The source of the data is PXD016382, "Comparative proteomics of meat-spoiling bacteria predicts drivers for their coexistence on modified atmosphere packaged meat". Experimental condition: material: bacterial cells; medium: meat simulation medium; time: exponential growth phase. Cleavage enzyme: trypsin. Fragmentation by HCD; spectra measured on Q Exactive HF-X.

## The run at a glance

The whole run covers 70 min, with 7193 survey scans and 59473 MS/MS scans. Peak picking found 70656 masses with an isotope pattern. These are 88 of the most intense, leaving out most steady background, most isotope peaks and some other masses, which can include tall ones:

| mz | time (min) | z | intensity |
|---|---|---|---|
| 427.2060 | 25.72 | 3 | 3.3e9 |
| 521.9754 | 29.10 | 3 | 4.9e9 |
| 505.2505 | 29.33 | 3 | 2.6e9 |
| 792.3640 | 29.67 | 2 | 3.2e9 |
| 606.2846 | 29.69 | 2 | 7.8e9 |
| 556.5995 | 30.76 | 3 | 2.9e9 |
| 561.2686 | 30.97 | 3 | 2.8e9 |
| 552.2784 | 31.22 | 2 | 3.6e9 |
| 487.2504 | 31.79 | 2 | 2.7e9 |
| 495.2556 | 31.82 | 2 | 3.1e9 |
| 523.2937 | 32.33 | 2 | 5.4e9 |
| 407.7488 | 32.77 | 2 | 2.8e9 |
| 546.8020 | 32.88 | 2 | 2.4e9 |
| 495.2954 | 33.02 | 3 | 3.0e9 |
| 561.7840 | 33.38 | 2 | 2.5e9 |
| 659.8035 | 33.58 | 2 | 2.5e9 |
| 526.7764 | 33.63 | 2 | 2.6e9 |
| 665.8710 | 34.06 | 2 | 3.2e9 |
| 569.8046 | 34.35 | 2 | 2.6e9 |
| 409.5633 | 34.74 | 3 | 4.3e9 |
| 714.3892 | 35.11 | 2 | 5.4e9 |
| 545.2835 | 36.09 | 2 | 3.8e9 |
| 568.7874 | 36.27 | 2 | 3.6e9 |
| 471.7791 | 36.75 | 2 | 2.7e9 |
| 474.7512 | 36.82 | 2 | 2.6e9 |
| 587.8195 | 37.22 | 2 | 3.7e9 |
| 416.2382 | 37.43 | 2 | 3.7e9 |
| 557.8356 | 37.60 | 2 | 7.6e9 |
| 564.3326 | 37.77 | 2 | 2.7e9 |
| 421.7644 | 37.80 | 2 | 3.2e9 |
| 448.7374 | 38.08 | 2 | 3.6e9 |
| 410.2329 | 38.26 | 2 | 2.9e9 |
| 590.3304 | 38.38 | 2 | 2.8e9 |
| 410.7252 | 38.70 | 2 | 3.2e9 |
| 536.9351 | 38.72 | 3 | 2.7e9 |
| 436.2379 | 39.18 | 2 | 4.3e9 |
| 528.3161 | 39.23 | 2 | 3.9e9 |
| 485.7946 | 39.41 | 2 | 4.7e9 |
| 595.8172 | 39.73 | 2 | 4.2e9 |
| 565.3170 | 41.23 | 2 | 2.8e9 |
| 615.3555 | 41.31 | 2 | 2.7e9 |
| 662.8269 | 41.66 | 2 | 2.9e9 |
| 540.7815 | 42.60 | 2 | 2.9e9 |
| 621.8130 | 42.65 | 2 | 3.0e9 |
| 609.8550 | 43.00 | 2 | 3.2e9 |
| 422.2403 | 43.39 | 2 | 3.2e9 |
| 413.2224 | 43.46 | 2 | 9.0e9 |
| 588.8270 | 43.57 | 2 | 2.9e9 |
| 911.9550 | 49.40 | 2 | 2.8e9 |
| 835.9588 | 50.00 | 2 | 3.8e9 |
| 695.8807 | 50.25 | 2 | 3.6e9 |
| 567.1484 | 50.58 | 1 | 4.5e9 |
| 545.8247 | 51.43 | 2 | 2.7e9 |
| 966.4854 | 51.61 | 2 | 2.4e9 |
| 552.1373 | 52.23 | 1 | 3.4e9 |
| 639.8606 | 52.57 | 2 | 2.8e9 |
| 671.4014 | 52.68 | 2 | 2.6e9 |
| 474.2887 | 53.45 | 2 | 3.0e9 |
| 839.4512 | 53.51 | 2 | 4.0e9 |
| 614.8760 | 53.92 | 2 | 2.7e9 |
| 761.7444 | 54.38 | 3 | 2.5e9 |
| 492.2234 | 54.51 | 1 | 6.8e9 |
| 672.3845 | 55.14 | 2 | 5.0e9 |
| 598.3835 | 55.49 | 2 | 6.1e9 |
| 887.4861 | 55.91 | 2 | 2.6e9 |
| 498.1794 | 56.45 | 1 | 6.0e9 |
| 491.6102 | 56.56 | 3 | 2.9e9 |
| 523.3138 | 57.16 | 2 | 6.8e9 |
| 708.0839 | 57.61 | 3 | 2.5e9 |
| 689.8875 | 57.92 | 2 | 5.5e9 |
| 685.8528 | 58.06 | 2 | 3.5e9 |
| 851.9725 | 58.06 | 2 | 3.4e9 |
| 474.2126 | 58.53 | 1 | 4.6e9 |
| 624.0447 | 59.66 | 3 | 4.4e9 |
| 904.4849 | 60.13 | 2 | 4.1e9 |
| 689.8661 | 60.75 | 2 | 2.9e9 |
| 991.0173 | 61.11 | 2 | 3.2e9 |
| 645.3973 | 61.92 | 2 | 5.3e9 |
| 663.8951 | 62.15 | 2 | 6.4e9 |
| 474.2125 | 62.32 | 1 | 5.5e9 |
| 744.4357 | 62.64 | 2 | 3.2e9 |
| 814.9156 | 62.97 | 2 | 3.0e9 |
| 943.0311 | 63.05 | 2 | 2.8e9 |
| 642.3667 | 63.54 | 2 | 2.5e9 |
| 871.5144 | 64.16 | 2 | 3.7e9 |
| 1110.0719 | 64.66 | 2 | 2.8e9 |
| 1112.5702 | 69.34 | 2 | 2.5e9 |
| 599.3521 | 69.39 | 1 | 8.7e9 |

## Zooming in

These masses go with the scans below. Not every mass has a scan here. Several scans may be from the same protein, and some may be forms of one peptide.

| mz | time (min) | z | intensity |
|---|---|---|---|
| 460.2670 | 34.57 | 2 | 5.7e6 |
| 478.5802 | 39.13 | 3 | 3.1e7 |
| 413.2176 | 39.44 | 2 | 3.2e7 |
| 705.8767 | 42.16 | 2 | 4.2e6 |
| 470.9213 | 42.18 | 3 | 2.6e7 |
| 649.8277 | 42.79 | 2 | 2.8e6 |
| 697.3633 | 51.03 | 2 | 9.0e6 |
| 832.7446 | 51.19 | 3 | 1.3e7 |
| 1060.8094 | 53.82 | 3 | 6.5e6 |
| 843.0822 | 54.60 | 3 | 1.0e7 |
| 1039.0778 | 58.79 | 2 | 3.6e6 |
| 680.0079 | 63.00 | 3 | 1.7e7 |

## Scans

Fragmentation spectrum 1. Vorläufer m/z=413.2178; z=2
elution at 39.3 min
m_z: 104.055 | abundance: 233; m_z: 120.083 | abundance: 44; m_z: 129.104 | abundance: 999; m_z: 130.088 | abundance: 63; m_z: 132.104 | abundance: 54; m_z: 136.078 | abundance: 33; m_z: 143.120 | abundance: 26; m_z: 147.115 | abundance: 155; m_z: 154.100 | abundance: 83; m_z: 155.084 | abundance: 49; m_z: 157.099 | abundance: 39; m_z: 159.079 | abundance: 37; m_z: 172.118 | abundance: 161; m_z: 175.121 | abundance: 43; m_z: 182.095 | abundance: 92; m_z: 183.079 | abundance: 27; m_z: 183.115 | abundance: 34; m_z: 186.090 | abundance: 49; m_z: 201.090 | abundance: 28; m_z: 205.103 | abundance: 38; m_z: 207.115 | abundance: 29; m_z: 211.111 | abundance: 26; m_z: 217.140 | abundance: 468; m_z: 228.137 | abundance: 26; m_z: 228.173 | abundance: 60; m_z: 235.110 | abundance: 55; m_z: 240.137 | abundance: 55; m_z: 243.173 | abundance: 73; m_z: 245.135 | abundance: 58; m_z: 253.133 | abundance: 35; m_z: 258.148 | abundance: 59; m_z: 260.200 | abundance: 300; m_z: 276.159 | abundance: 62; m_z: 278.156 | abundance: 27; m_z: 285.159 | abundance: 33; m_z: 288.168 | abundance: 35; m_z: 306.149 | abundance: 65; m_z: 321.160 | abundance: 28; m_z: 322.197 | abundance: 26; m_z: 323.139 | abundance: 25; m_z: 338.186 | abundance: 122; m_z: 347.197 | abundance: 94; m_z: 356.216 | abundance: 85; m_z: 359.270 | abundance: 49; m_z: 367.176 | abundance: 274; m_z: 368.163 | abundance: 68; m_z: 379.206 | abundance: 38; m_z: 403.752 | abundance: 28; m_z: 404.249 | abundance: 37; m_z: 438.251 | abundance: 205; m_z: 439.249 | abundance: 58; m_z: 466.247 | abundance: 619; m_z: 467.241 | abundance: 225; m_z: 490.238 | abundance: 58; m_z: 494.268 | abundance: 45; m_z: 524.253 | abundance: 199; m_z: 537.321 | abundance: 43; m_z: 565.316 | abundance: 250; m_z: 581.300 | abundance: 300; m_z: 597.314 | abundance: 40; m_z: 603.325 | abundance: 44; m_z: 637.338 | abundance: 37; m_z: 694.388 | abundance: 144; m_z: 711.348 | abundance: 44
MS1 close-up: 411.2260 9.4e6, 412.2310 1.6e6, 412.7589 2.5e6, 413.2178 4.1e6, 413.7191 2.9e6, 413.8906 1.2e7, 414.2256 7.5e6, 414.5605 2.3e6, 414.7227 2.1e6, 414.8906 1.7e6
Interpreted peaks:
ion	m/z
imm(M)	104.055
imm(F)	120.083
y1-H2O	129.104
y1-NH3	130.088
y1	147.115
a2	217.140
b2	245.135
y2-H2O	258.148
y2	276.159
internal SFA	306.149
y3	347.197
y4	494.268
y5	581.300
y6	694.388
Likeliest peptide: MLSFAEK, probability 99%
From: Uncharacterized protein (CKN69_07385, A0A2R8A3B3)
Another precursor seems to contribute: TMKEILGEYR (3+, m/z 413.89): y1 175.121, y2 338.186, b4 490.238, y4 524.253, b5 603.325, y5 637.338

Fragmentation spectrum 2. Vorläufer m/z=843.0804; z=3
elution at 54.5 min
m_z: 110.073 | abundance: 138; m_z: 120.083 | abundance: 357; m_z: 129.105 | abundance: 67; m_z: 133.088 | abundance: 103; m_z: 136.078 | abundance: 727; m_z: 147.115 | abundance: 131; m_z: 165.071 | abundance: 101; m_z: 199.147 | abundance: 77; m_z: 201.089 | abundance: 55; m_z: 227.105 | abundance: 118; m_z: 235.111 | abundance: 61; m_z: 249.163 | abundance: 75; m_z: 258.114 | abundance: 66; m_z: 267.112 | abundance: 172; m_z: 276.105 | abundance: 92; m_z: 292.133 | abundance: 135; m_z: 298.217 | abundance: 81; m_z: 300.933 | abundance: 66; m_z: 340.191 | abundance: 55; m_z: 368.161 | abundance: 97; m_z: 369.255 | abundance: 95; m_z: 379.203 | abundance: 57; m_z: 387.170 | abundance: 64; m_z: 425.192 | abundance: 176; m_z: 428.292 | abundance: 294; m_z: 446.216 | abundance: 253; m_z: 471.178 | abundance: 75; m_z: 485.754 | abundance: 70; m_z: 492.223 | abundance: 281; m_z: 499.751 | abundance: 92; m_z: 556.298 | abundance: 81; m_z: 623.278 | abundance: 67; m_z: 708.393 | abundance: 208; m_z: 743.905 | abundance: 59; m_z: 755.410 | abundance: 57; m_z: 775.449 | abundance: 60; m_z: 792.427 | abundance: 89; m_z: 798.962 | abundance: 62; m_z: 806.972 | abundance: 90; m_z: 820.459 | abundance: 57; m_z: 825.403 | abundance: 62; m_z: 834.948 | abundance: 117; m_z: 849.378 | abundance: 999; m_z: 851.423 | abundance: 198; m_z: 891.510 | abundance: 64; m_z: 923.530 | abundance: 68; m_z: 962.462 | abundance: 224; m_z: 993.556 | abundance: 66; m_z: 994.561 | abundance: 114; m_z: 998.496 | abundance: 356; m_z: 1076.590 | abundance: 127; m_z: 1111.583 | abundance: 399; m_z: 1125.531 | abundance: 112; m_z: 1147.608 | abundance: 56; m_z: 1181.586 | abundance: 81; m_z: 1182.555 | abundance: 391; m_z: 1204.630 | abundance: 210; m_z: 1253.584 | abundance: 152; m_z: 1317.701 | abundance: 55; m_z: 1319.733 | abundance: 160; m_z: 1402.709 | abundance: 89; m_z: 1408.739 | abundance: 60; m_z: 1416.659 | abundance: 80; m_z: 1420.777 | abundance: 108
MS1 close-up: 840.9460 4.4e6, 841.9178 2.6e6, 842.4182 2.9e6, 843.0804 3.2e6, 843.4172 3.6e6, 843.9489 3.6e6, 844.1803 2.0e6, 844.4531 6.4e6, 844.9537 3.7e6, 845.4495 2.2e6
Interpreted peaks:
ion	m/z
imm(H)	110.073
imm(F)	120.083
y1-H2O	129.105
imm(Y)	136.078
y1	147.115
internal PE	227.105
internal YA	235.111
internal YAG	292.133
internal LPE	340.191
y3	379.203
y7^2+	425.192
internal PEED	471.178
b9^2+	499.751
b10^2+	556.298
y5	623.278
y7	849.378
b8	851.423
y8	962.462
b9	998.496
b10	1111.583
y9	1125.531
y21-H2O^2+	1181.586
y10	1182.555
y11	1253.584
b13	1402.709
y12	1416.659
Likeliest peptide: FLHPNGNAFIYAGYLPEEDTMK, probability 99%
From: Uncharacterized protein (CKN69_07385, A0A2R8A3B3)

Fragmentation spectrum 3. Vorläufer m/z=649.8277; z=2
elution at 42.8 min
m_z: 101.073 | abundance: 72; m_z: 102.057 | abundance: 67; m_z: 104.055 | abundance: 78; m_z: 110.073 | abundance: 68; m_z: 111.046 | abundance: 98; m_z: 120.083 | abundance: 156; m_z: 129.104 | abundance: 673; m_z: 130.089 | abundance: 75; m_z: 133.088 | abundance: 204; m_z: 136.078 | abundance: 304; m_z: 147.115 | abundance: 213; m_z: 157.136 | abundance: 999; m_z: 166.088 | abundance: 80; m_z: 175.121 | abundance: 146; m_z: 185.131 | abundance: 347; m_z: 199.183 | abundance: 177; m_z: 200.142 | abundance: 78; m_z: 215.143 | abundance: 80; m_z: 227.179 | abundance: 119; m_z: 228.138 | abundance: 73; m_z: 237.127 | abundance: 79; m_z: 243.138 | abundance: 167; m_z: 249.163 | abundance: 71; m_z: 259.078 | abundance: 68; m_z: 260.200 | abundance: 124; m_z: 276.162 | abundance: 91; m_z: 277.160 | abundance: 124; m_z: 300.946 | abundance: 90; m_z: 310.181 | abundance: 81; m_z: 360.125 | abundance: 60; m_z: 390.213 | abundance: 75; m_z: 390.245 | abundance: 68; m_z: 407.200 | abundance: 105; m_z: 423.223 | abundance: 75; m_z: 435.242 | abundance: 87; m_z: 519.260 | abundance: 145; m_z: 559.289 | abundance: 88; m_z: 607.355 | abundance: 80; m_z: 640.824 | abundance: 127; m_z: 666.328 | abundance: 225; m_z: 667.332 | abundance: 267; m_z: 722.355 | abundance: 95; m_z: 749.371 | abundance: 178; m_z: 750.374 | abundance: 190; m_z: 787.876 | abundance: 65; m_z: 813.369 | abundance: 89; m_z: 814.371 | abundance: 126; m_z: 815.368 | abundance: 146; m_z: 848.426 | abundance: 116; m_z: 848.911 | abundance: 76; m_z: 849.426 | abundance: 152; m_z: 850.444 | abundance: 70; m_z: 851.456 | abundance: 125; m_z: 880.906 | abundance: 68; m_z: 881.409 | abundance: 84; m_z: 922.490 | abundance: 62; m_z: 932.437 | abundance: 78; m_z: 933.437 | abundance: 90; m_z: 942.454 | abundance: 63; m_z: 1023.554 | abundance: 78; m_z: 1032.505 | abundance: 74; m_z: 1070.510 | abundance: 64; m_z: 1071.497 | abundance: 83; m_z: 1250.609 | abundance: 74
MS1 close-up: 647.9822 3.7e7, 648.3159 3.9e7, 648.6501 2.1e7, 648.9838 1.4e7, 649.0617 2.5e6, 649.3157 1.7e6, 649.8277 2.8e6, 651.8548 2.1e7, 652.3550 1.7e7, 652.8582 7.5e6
Interpreted peaks:
ion	m/z
a1	101.073
imm(E)	102.057
imm(M)	104.055
y1-H2O	129.104
y1-NH3	130.089
imm(Y)	136.078
y1	147.115
b2-NH3	259.078
y2	260.200
b3-NH3	360.125
precursor-H2O^2+	640.824
y7	851.456
y8	922.490
y9	1023.554
Likeliest peptide: QM(+15.99)TADAIEYLK, probability 90%
From: Uncharacterized protein (CKN69_07385, A0A2R8A3B3)

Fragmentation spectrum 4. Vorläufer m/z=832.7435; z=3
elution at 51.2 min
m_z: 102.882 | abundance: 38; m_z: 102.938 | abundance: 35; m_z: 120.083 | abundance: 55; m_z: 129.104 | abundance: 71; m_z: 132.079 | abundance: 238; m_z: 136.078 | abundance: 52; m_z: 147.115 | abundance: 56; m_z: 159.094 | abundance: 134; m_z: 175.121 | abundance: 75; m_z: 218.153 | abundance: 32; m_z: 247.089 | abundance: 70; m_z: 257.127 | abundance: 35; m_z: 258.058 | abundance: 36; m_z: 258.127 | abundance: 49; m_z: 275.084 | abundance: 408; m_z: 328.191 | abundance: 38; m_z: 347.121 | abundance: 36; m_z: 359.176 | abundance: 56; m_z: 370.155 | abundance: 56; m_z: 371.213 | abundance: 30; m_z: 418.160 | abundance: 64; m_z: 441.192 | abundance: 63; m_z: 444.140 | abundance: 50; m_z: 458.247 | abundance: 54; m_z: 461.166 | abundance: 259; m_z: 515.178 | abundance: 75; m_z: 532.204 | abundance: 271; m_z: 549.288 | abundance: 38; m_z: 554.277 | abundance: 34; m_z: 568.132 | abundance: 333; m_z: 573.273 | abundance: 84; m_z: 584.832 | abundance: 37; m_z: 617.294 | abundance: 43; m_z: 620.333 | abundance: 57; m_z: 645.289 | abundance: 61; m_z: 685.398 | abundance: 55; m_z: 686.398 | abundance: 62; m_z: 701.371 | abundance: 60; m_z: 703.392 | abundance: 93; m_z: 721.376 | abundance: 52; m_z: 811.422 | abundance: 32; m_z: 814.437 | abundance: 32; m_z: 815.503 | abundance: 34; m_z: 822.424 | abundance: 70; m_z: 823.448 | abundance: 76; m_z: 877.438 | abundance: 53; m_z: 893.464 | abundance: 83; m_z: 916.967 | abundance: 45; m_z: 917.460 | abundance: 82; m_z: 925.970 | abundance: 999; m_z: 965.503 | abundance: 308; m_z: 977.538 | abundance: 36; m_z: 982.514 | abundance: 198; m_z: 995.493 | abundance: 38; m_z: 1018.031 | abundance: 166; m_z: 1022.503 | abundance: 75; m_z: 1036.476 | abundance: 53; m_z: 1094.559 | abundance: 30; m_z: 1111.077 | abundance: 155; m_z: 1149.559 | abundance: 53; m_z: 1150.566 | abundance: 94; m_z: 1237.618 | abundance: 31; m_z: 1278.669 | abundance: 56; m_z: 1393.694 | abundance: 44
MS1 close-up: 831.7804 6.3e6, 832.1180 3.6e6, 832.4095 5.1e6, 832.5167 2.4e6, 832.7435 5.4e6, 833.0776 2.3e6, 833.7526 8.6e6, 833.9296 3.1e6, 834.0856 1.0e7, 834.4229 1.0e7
Interpreted peaks: none
Likeliest peptide: unidentified

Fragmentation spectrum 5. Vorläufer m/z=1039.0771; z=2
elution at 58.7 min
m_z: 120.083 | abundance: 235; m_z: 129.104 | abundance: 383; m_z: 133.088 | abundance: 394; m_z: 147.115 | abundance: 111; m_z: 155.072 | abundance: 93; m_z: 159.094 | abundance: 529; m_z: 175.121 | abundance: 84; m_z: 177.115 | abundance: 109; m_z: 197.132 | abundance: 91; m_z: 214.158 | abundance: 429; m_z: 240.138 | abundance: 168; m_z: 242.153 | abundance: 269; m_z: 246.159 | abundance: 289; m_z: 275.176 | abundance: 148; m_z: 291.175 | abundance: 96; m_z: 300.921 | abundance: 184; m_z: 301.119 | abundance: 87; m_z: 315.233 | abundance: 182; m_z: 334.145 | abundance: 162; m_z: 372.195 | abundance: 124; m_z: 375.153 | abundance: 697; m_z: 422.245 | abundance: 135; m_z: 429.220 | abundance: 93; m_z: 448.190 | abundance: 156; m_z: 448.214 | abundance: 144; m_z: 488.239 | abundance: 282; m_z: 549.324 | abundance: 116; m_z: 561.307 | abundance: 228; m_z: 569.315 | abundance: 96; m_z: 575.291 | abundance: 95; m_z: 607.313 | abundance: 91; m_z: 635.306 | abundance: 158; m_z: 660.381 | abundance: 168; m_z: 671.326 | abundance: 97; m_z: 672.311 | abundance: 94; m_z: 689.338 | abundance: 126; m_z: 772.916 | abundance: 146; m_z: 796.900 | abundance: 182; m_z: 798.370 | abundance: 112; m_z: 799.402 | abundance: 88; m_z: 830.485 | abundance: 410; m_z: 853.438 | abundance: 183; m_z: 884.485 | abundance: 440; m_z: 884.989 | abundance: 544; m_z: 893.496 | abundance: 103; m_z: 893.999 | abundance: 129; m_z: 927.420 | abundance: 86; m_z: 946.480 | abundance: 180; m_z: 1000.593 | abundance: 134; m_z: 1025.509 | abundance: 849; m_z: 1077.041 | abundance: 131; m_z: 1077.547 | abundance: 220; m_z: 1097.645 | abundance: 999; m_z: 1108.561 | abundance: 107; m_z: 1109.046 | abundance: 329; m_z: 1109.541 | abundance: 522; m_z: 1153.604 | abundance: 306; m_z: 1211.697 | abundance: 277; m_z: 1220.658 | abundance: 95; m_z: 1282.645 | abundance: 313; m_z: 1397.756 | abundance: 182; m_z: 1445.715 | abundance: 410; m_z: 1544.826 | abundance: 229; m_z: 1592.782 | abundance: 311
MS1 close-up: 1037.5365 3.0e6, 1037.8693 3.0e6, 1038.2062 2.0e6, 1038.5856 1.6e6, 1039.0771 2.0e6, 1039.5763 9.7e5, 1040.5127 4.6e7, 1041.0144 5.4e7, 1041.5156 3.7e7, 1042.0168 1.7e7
Interpreted peaks: none
Likeliest peptide: unassigned

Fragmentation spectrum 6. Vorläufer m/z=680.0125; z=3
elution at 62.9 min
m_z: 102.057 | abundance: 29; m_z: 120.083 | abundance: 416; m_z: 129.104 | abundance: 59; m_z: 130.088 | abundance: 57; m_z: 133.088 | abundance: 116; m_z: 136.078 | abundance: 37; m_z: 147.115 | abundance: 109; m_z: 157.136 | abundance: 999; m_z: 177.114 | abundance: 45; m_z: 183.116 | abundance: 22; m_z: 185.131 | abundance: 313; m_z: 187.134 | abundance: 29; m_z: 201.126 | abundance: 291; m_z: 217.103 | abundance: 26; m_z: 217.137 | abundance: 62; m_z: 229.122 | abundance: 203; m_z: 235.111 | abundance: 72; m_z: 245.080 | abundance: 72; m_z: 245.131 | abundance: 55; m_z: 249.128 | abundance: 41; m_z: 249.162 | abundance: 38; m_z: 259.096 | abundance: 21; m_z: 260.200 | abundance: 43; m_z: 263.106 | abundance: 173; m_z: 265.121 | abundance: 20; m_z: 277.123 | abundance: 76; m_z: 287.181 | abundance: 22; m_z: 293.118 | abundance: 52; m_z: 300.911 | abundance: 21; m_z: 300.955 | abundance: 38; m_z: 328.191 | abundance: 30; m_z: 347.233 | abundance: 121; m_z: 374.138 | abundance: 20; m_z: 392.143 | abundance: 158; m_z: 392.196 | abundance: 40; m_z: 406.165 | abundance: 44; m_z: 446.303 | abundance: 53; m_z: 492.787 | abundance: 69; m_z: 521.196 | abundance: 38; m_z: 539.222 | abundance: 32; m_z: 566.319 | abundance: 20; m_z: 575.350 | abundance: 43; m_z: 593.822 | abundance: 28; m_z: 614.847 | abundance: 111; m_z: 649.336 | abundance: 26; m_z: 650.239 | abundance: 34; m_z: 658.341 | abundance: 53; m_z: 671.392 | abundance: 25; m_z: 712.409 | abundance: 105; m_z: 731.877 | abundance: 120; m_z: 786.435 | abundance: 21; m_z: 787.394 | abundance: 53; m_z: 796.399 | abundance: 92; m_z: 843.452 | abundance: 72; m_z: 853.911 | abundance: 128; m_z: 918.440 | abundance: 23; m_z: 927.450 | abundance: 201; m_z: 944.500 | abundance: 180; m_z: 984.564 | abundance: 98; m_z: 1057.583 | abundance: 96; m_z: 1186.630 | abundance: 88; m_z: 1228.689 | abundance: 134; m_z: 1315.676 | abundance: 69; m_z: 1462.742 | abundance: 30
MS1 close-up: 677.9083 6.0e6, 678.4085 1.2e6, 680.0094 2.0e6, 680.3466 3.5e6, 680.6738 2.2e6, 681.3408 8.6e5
Interpreted peaks:
ion	m/z
imm(E)	102.057
imm(F)	120.083
y1-H2O	129.104
y1-NH3	130.088
y1	147.115
a2	157.136
internal SL-H2O	183.116
b2	185.131
internal SL	201.126
internal EV	229.122
internal FD-CO	235.111
internal DE	245.080
internal EF-CO	249.128
internal EE	259.096
y2	260.200
internal FD	263.106
internal EF	277.123
y3	347.233
internal EFE	406.165
y4	446.303
internal DEFE	521.196
internal FDEF	539.222
y5	575.350
y10^2+	593.822
y11-H2O^2+	649.336
y11^2+	658.341
y6	712.409
y12^2+	731.877
y13-H2O^2+	787.394
y13^2+	796.399
y7	843.452
y14^2+	853.911
y15-H2O^2+	918.440
y15^2+	927.450
y8	944.500
y9	1057.583
y10	1186.630
y11	1315.676
y12	1462.742
Likeliest peptide: AIFDEFEELTMHEVSLK, probability 99%
From: Uncharacterized protein (CKN69_07385, A0A2R8A3B3)

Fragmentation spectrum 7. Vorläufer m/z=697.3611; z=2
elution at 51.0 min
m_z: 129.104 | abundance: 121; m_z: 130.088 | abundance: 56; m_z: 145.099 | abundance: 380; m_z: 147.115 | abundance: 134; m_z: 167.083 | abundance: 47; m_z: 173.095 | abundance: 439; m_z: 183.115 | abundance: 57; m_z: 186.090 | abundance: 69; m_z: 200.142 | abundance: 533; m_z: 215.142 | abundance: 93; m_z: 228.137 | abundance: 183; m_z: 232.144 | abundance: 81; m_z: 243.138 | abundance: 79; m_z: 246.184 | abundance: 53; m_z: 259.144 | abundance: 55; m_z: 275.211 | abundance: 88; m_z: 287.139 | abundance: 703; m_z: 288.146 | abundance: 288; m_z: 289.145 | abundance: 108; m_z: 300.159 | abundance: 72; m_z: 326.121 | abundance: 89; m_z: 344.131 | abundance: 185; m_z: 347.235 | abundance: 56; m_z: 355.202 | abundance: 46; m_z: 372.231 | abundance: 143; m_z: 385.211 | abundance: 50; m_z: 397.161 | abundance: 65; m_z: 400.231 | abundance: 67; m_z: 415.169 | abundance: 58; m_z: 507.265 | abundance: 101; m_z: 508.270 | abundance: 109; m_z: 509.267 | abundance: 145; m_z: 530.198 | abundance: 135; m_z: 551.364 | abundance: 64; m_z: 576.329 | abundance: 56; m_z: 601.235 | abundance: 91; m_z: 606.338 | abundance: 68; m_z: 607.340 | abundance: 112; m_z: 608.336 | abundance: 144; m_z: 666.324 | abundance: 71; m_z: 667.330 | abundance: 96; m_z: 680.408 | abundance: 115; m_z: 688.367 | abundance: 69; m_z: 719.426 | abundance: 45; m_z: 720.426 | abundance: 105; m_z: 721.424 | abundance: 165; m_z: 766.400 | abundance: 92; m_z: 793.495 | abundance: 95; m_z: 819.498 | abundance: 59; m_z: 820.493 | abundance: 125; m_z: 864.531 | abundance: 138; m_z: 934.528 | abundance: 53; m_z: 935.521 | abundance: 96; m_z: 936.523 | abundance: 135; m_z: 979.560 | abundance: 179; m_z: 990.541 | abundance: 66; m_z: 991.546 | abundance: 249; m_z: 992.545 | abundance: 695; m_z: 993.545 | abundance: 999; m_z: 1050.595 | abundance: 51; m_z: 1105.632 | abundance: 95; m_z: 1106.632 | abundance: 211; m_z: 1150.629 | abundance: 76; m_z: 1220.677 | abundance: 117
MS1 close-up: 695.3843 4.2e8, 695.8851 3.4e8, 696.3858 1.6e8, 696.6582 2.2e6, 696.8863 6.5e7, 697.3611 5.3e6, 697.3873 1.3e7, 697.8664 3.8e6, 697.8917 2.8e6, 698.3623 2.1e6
Interpreted peaks:
ion	m/z
y1-H2O	129.104
y1-NH3	130.088
y1	147.115
y2	275.211
b3-H2O	326.121
b3	344.131
b4-H2O	397.161
b4	415.169
b5	530.198
y4	551.364
y10^2+	576.329
b6	601.235
y5	680.408
precursor-H2O^2+	688.367
y6	793.495
y7	864.531
y8	979.560
y9	1050.595
Likeliest peptide: (-17.03)-QMTADAIEYLKK, probability 90%
From: Uncharacterized protein (CKN69_07385, A0A2R8A3B3)

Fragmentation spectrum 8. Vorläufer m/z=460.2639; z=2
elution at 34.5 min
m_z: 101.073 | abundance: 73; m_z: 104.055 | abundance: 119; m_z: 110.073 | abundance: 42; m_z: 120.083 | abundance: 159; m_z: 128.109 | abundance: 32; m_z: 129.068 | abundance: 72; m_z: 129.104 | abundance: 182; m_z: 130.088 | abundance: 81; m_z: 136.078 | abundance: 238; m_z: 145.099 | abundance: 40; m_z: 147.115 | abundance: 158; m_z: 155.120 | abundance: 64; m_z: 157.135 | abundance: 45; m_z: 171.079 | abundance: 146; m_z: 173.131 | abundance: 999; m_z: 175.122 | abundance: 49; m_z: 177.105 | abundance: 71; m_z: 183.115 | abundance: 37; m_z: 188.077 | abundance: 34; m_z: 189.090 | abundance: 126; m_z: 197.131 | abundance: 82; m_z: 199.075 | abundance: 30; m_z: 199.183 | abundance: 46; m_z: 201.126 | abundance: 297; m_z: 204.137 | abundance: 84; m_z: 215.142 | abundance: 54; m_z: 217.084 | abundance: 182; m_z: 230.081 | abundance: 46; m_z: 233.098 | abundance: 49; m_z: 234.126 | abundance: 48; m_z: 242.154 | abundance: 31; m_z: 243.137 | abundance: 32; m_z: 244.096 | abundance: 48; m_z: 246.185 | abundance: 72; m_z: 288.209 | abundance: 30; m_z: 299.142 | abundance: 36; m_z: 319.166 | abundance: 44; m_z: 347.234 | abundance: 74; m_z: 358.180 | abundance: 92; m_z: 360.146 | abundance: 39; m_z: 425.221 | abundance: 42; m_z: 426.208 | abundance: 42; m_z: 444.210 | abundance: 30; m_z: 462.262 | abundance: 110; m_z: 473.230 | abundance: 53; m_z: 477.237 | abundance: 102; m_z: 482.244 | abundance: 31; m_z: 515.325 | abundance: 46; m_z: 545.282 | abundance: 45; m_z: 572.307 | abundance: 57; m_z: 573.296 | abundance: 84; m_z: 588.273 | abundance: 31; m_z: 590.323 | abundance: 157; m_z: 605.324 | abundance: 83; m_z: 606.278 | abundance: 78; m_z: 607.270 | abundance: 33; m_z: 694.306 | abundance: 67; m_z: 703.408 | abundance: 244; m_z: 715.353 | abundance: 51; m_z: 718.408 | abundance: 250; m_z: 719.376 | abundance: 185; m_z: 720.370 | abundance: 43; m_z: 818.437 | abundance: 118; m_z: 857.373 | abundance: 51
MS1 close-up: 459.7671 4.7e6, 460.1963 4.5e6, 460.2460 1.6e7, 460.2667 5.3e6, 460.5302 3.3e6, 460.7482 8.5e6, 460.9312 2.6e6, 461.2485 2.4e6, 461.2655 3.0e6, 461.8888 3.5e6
Interpreted peaks:
ion	m/z
y1-H2O	129.104
y1-NH3	130.088
y1	147.115
a2	173.131
b2-H2O	183.115
b2	201.126
y3	347.234
y4	462.262
b5	573.296
Likeliest peptide: TVEKDLSK, probability 30%; alternatively ITDKDISK, probability 25%
Different peptides fit this precursor.
From: Cupin domain-containing protein (KIJ07_07090, A0ABS7V467, Leuconostoc gelidum), if the peptide is right

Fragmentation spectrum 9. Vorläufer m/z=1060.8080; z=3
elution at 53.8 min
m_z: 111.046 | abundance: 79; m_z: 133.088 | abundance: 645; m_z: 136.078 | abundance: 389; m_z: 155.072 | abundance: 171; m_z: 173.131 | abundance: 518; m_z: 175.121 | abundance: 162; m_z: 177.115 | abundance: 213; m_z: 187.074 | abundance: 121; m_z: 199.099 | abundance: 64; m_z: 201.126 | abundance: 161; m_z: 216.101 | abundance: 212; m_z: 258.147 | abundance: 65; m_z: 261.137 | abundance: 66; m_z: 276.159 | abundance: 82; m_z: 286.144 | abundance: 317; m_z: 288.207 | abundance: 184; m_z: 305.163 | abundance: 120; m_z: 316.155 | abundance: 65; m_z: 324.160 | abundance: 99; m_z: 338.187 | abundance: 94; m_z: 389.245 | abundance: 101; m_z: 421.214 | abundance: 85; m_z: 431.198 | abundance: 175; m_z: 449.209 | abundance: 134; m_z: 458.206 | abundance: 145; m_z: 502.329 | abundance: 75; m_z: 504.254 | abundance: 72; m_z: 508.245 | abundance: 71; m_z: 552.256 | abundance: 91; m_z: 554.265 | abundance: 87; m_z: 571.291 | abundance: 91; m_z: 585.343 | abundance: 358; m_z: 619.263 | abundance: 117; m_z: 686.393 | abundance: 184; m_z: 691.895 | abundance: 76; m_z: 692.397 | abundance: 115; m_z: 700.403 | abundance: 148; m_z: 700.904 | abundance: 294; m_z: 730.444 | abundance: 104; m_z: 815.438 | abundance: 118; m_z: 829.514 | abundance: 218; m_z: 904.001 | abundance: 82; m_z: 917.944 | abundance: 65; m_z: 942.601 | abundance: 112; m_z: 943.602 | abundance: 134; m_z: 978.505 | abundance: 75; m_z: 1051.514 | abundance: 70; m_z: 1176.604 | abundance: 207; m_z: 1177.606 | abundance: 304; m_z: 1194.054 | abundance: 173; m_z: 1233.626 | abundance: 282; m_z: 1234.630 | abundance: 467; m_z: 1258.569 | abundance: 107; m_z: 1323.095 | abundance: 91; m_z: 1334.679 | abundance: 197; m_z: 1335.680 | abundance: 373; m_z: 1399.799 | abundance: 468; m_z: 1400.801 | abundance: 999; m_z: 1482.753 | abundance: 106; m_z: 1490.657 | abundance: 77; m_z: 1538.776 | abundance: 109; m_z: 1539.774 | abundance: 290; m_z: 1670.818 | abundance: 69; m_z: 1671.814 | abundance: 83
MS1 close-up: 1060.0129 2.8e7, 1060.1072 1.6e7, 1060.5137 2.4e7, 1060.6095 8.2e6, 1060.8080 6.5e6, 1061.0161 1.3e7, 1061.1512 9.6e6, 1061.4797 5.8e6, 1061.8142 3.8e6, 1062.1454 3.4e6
Interpreted peaks:
ion	m/z
imm(Y)	136.078
a2	173.131
y1	175.121
b2	201.126
b3	316.155
y2	338.187
y19^2+	1194.054
y20^2+	1258.569
y21^2+	1323.095
y24^2+	1490.657
Likeliest peptide: TVDGYEEGYQENWVEDHGDYLTLEYR, probability 90%
From: Uncharacterized protein (CKN69_07385, A0A2R8A3B3)

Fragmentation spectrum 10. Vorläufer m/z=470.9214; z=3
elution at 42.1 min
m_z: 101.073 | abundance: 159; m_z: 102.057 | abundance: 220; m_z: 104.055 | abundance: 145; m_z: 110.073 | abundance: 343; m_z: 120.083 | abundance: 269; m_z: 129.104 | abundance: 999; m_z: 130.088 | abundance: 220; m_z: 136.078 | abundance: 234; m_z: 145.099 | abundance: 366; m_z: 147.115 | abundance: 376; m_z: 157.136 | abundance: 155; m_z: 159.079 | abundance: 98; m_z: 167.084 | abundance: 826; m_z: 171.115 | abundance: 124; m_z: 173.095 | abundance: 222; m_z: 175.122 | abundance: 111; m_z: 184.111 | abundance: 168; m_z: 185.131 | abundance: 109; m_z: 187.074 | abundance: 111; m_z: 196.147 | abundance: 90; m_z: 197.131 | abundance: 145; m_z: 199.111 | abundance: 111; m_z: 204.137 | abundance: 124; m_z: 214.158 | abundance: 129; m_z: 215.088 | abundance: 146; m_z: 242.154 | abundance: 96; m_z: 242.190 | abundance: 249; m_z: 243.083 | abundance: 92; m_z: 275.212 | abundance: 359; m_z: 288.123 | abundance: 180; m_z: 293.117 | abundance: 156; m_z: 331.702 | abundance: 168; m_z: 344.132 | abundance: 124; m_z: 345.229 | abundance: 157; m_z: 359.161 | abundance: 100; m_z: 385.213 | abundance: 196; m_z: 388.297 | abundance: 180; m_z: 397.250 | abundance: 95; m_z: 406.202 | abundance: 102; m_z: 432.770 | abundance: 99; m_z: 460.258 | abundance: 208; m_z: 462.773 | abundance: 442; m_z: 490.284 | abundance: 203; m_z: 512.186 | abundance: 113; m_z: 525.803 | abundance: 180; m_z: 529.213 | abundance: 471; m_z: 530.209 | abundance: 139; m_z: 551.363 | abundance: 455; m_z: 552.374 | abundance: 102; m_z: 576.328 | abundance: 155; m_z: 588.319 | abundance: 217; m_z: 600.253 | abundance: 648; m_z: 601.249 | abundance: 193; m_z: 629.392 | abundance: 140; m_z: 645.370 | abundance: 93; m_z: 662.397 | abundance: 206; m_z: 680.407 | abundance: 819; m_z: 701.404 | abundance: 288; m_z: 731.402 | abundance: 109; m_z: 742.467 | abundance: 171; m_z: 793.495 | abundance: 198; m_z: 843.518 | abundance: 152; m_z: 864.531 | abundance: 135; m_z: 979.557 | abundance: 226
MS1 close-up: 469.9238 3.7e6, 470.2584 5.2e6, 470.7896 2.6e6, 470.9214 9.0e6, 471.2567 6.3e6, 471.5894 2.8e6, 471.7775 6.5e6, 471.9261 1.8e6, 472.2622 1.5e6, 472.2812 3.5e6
Relative to scan 7, this peptide measures about 17.03 Da heavier. The peaks in common include that scan's y1, y2, y4, y5, y6, y7, y8 and y10^2+.
Interpreted peaks:
ion	m/z
a1	101.073
imm(E)	102.057
imm(M)	104.055
y1-H2O	129.104
y1-NH3	130.088
imm(Y)	136.078
internal TA-CO	145.099
y1	147.115
internal AI-CO	157.136
internal AD-CO	159.079
internal TA	173.095
internal AI	185.131
internal AD	187.074
internal LK	242.190
b2-NH3	243.083
y2	275.212
internal TAD	288.123
internal EY	293.117
y5-H2O^2+	331.702
b3-NH3	344.132
internal TADA	359.161
y3	388.297
y6^2+	397.250
internal IEY	406.202
y7^2+	432.770
y8^2+	490.284
y9^2+	525.803
b5-H2O	529.213
y4	551.363
y10^2+	576.328
b6-H2O	600.253
y5-H2O	662.397
y5	680.407
y6	793.495
y7	864.531
y8	979.557
Likeliest peptide: QMTADAIEYLKK, probability 99%
From: Uncharacterized protein (CKN69_07385, A0A2R8A3B3)
Another precursor seems to contribute: QLLQDLGR (2+, m/z 471.78): y1 175.122, b2 242.154, y3 345.229, y4 460.258, y5 588.319, y6 701.404

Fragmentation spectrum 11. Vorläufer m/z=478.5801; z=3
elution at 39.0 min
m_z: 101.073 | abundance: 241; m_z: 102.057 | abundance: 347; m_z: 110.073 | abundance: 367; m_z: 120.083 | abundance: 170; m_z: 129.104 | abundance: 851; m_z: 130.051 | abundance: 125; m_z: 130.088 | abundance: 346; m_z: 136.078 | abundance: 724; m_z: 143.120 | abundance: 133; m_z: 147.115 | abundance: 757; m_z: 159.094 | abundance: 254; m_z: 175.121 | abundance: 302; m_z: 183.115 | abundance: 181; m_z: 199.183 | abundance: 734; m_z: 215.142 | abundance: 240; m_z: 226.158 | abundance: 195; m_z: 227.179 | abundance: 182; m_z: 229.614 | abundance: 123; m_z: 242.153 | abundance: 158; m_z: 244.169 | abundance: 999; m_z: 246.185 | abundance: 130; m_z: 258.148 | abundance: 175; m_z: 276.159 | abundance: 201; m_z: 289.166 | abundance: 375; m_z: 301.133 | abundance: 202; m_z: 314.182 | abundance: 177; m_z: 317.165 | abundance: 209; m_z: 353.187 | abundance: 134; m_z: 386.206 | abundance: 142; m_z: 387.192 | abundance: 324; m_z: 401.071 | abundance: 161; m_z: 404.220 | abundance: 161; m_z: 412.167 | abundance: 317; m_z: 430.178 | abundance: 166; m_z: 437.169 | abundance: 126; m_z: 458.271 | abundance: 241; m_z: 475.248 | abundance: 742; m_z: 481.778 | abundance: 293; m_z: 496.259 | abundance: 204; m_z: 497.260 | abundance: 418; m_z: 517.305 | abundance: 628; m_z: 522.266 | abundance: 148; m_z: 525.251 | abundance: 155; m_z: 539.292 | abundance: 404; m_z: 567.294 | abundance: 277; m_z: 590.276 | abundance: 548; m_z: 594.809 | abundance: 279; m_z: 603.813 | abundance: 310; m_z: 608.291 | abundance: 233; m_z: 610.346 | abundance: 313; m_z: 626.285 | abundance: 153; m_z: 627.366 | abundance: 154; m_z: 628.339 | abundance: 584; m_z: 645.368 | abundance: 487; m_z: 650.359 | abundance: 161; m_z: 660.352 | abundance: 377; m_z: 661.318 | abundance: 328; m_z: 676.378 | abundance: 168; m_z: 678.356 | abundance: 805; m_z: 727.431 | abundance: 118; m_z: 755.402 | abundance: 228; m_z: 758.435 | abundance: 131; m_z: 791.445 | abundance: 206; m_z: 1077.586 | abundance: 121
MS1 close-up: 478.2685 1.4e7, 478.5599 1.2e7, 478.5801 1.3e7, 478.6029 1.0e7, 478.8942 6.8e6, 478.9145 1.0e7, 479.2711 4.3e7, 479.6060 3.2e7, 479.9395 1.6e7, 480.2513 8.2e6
Interpreted peaks:
ion	m/z
imm(H)	110.073
imm(F)	120.083
y1-NH3	130.088
imm(Y)	136.078
y1	147.115
y5-H2O^2+	242.153
y2	244.169
y9^2+	522.266
Likeliest peptide: LNYHFEESAVPK, probability 90%
From: Uncharacterized protein (CKN69_07385, A0A2R8A3B3)

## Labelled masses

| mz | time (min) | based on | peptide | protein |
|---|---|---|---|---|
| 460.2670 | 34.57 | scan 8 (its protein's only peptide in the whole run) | TVEKDLSK (only a guess) | Cupin domain-containing protein (A0ABS7V467), if the peptide is right (rests on one peptide) |
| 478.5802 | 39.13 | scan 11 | LNYHFEESAVPK | Uncharacterized protein (A0A2R8A3B3) |
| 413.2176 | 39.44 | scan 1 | MLSFAEK | Uncharacterized protein (A0A2R8A3B3) |
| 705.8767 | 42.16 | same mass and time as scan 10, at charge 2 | QMTADAIEYLKK | Uncharacterized protein (A0A2R8A3B3) |
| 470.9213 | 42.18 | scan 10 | QMTADAIEYLKK | Uncharacterized protein (A0A2R8A3B3) |
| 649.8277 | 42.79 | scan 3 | QM(+15.99)TADAIEYLK | Uncharacterized protein (A0A2R8A3B3) |
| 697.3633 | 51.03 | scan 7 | (-17.03)-QMTADAIEYLKK | Uncharacterized protein (A0A2R8A3B3) |
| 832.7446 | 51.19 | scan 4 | no label | - |
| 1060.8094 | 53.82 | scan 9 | TVDGYEEGYQENWVEDHGDYLTLEYR | Uncharacterized protein (A0A2R8A3B3) |
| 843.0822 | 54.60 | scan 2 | FLHPNGNAFIYAGYLPEEDTMK | Uncharacterized protein (A0A2R8A3B3) |
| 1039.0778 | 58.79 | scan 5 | no label | - |
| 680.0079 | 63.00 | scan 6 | AIFDEFEELTMHEVSLK | Uncharacterized protein (A0A2R8A3B3) |

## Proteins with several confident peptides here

- Scans 1, 2, 3, 6, 7, 9, 10 and 11: 7 peptides of Uncharacterized protein (CKN69_07385, A0A2R8A3B3). These scans cover residues 1-7, 9-25, 27-38, 44-65 and 80-117 of its 152 residues.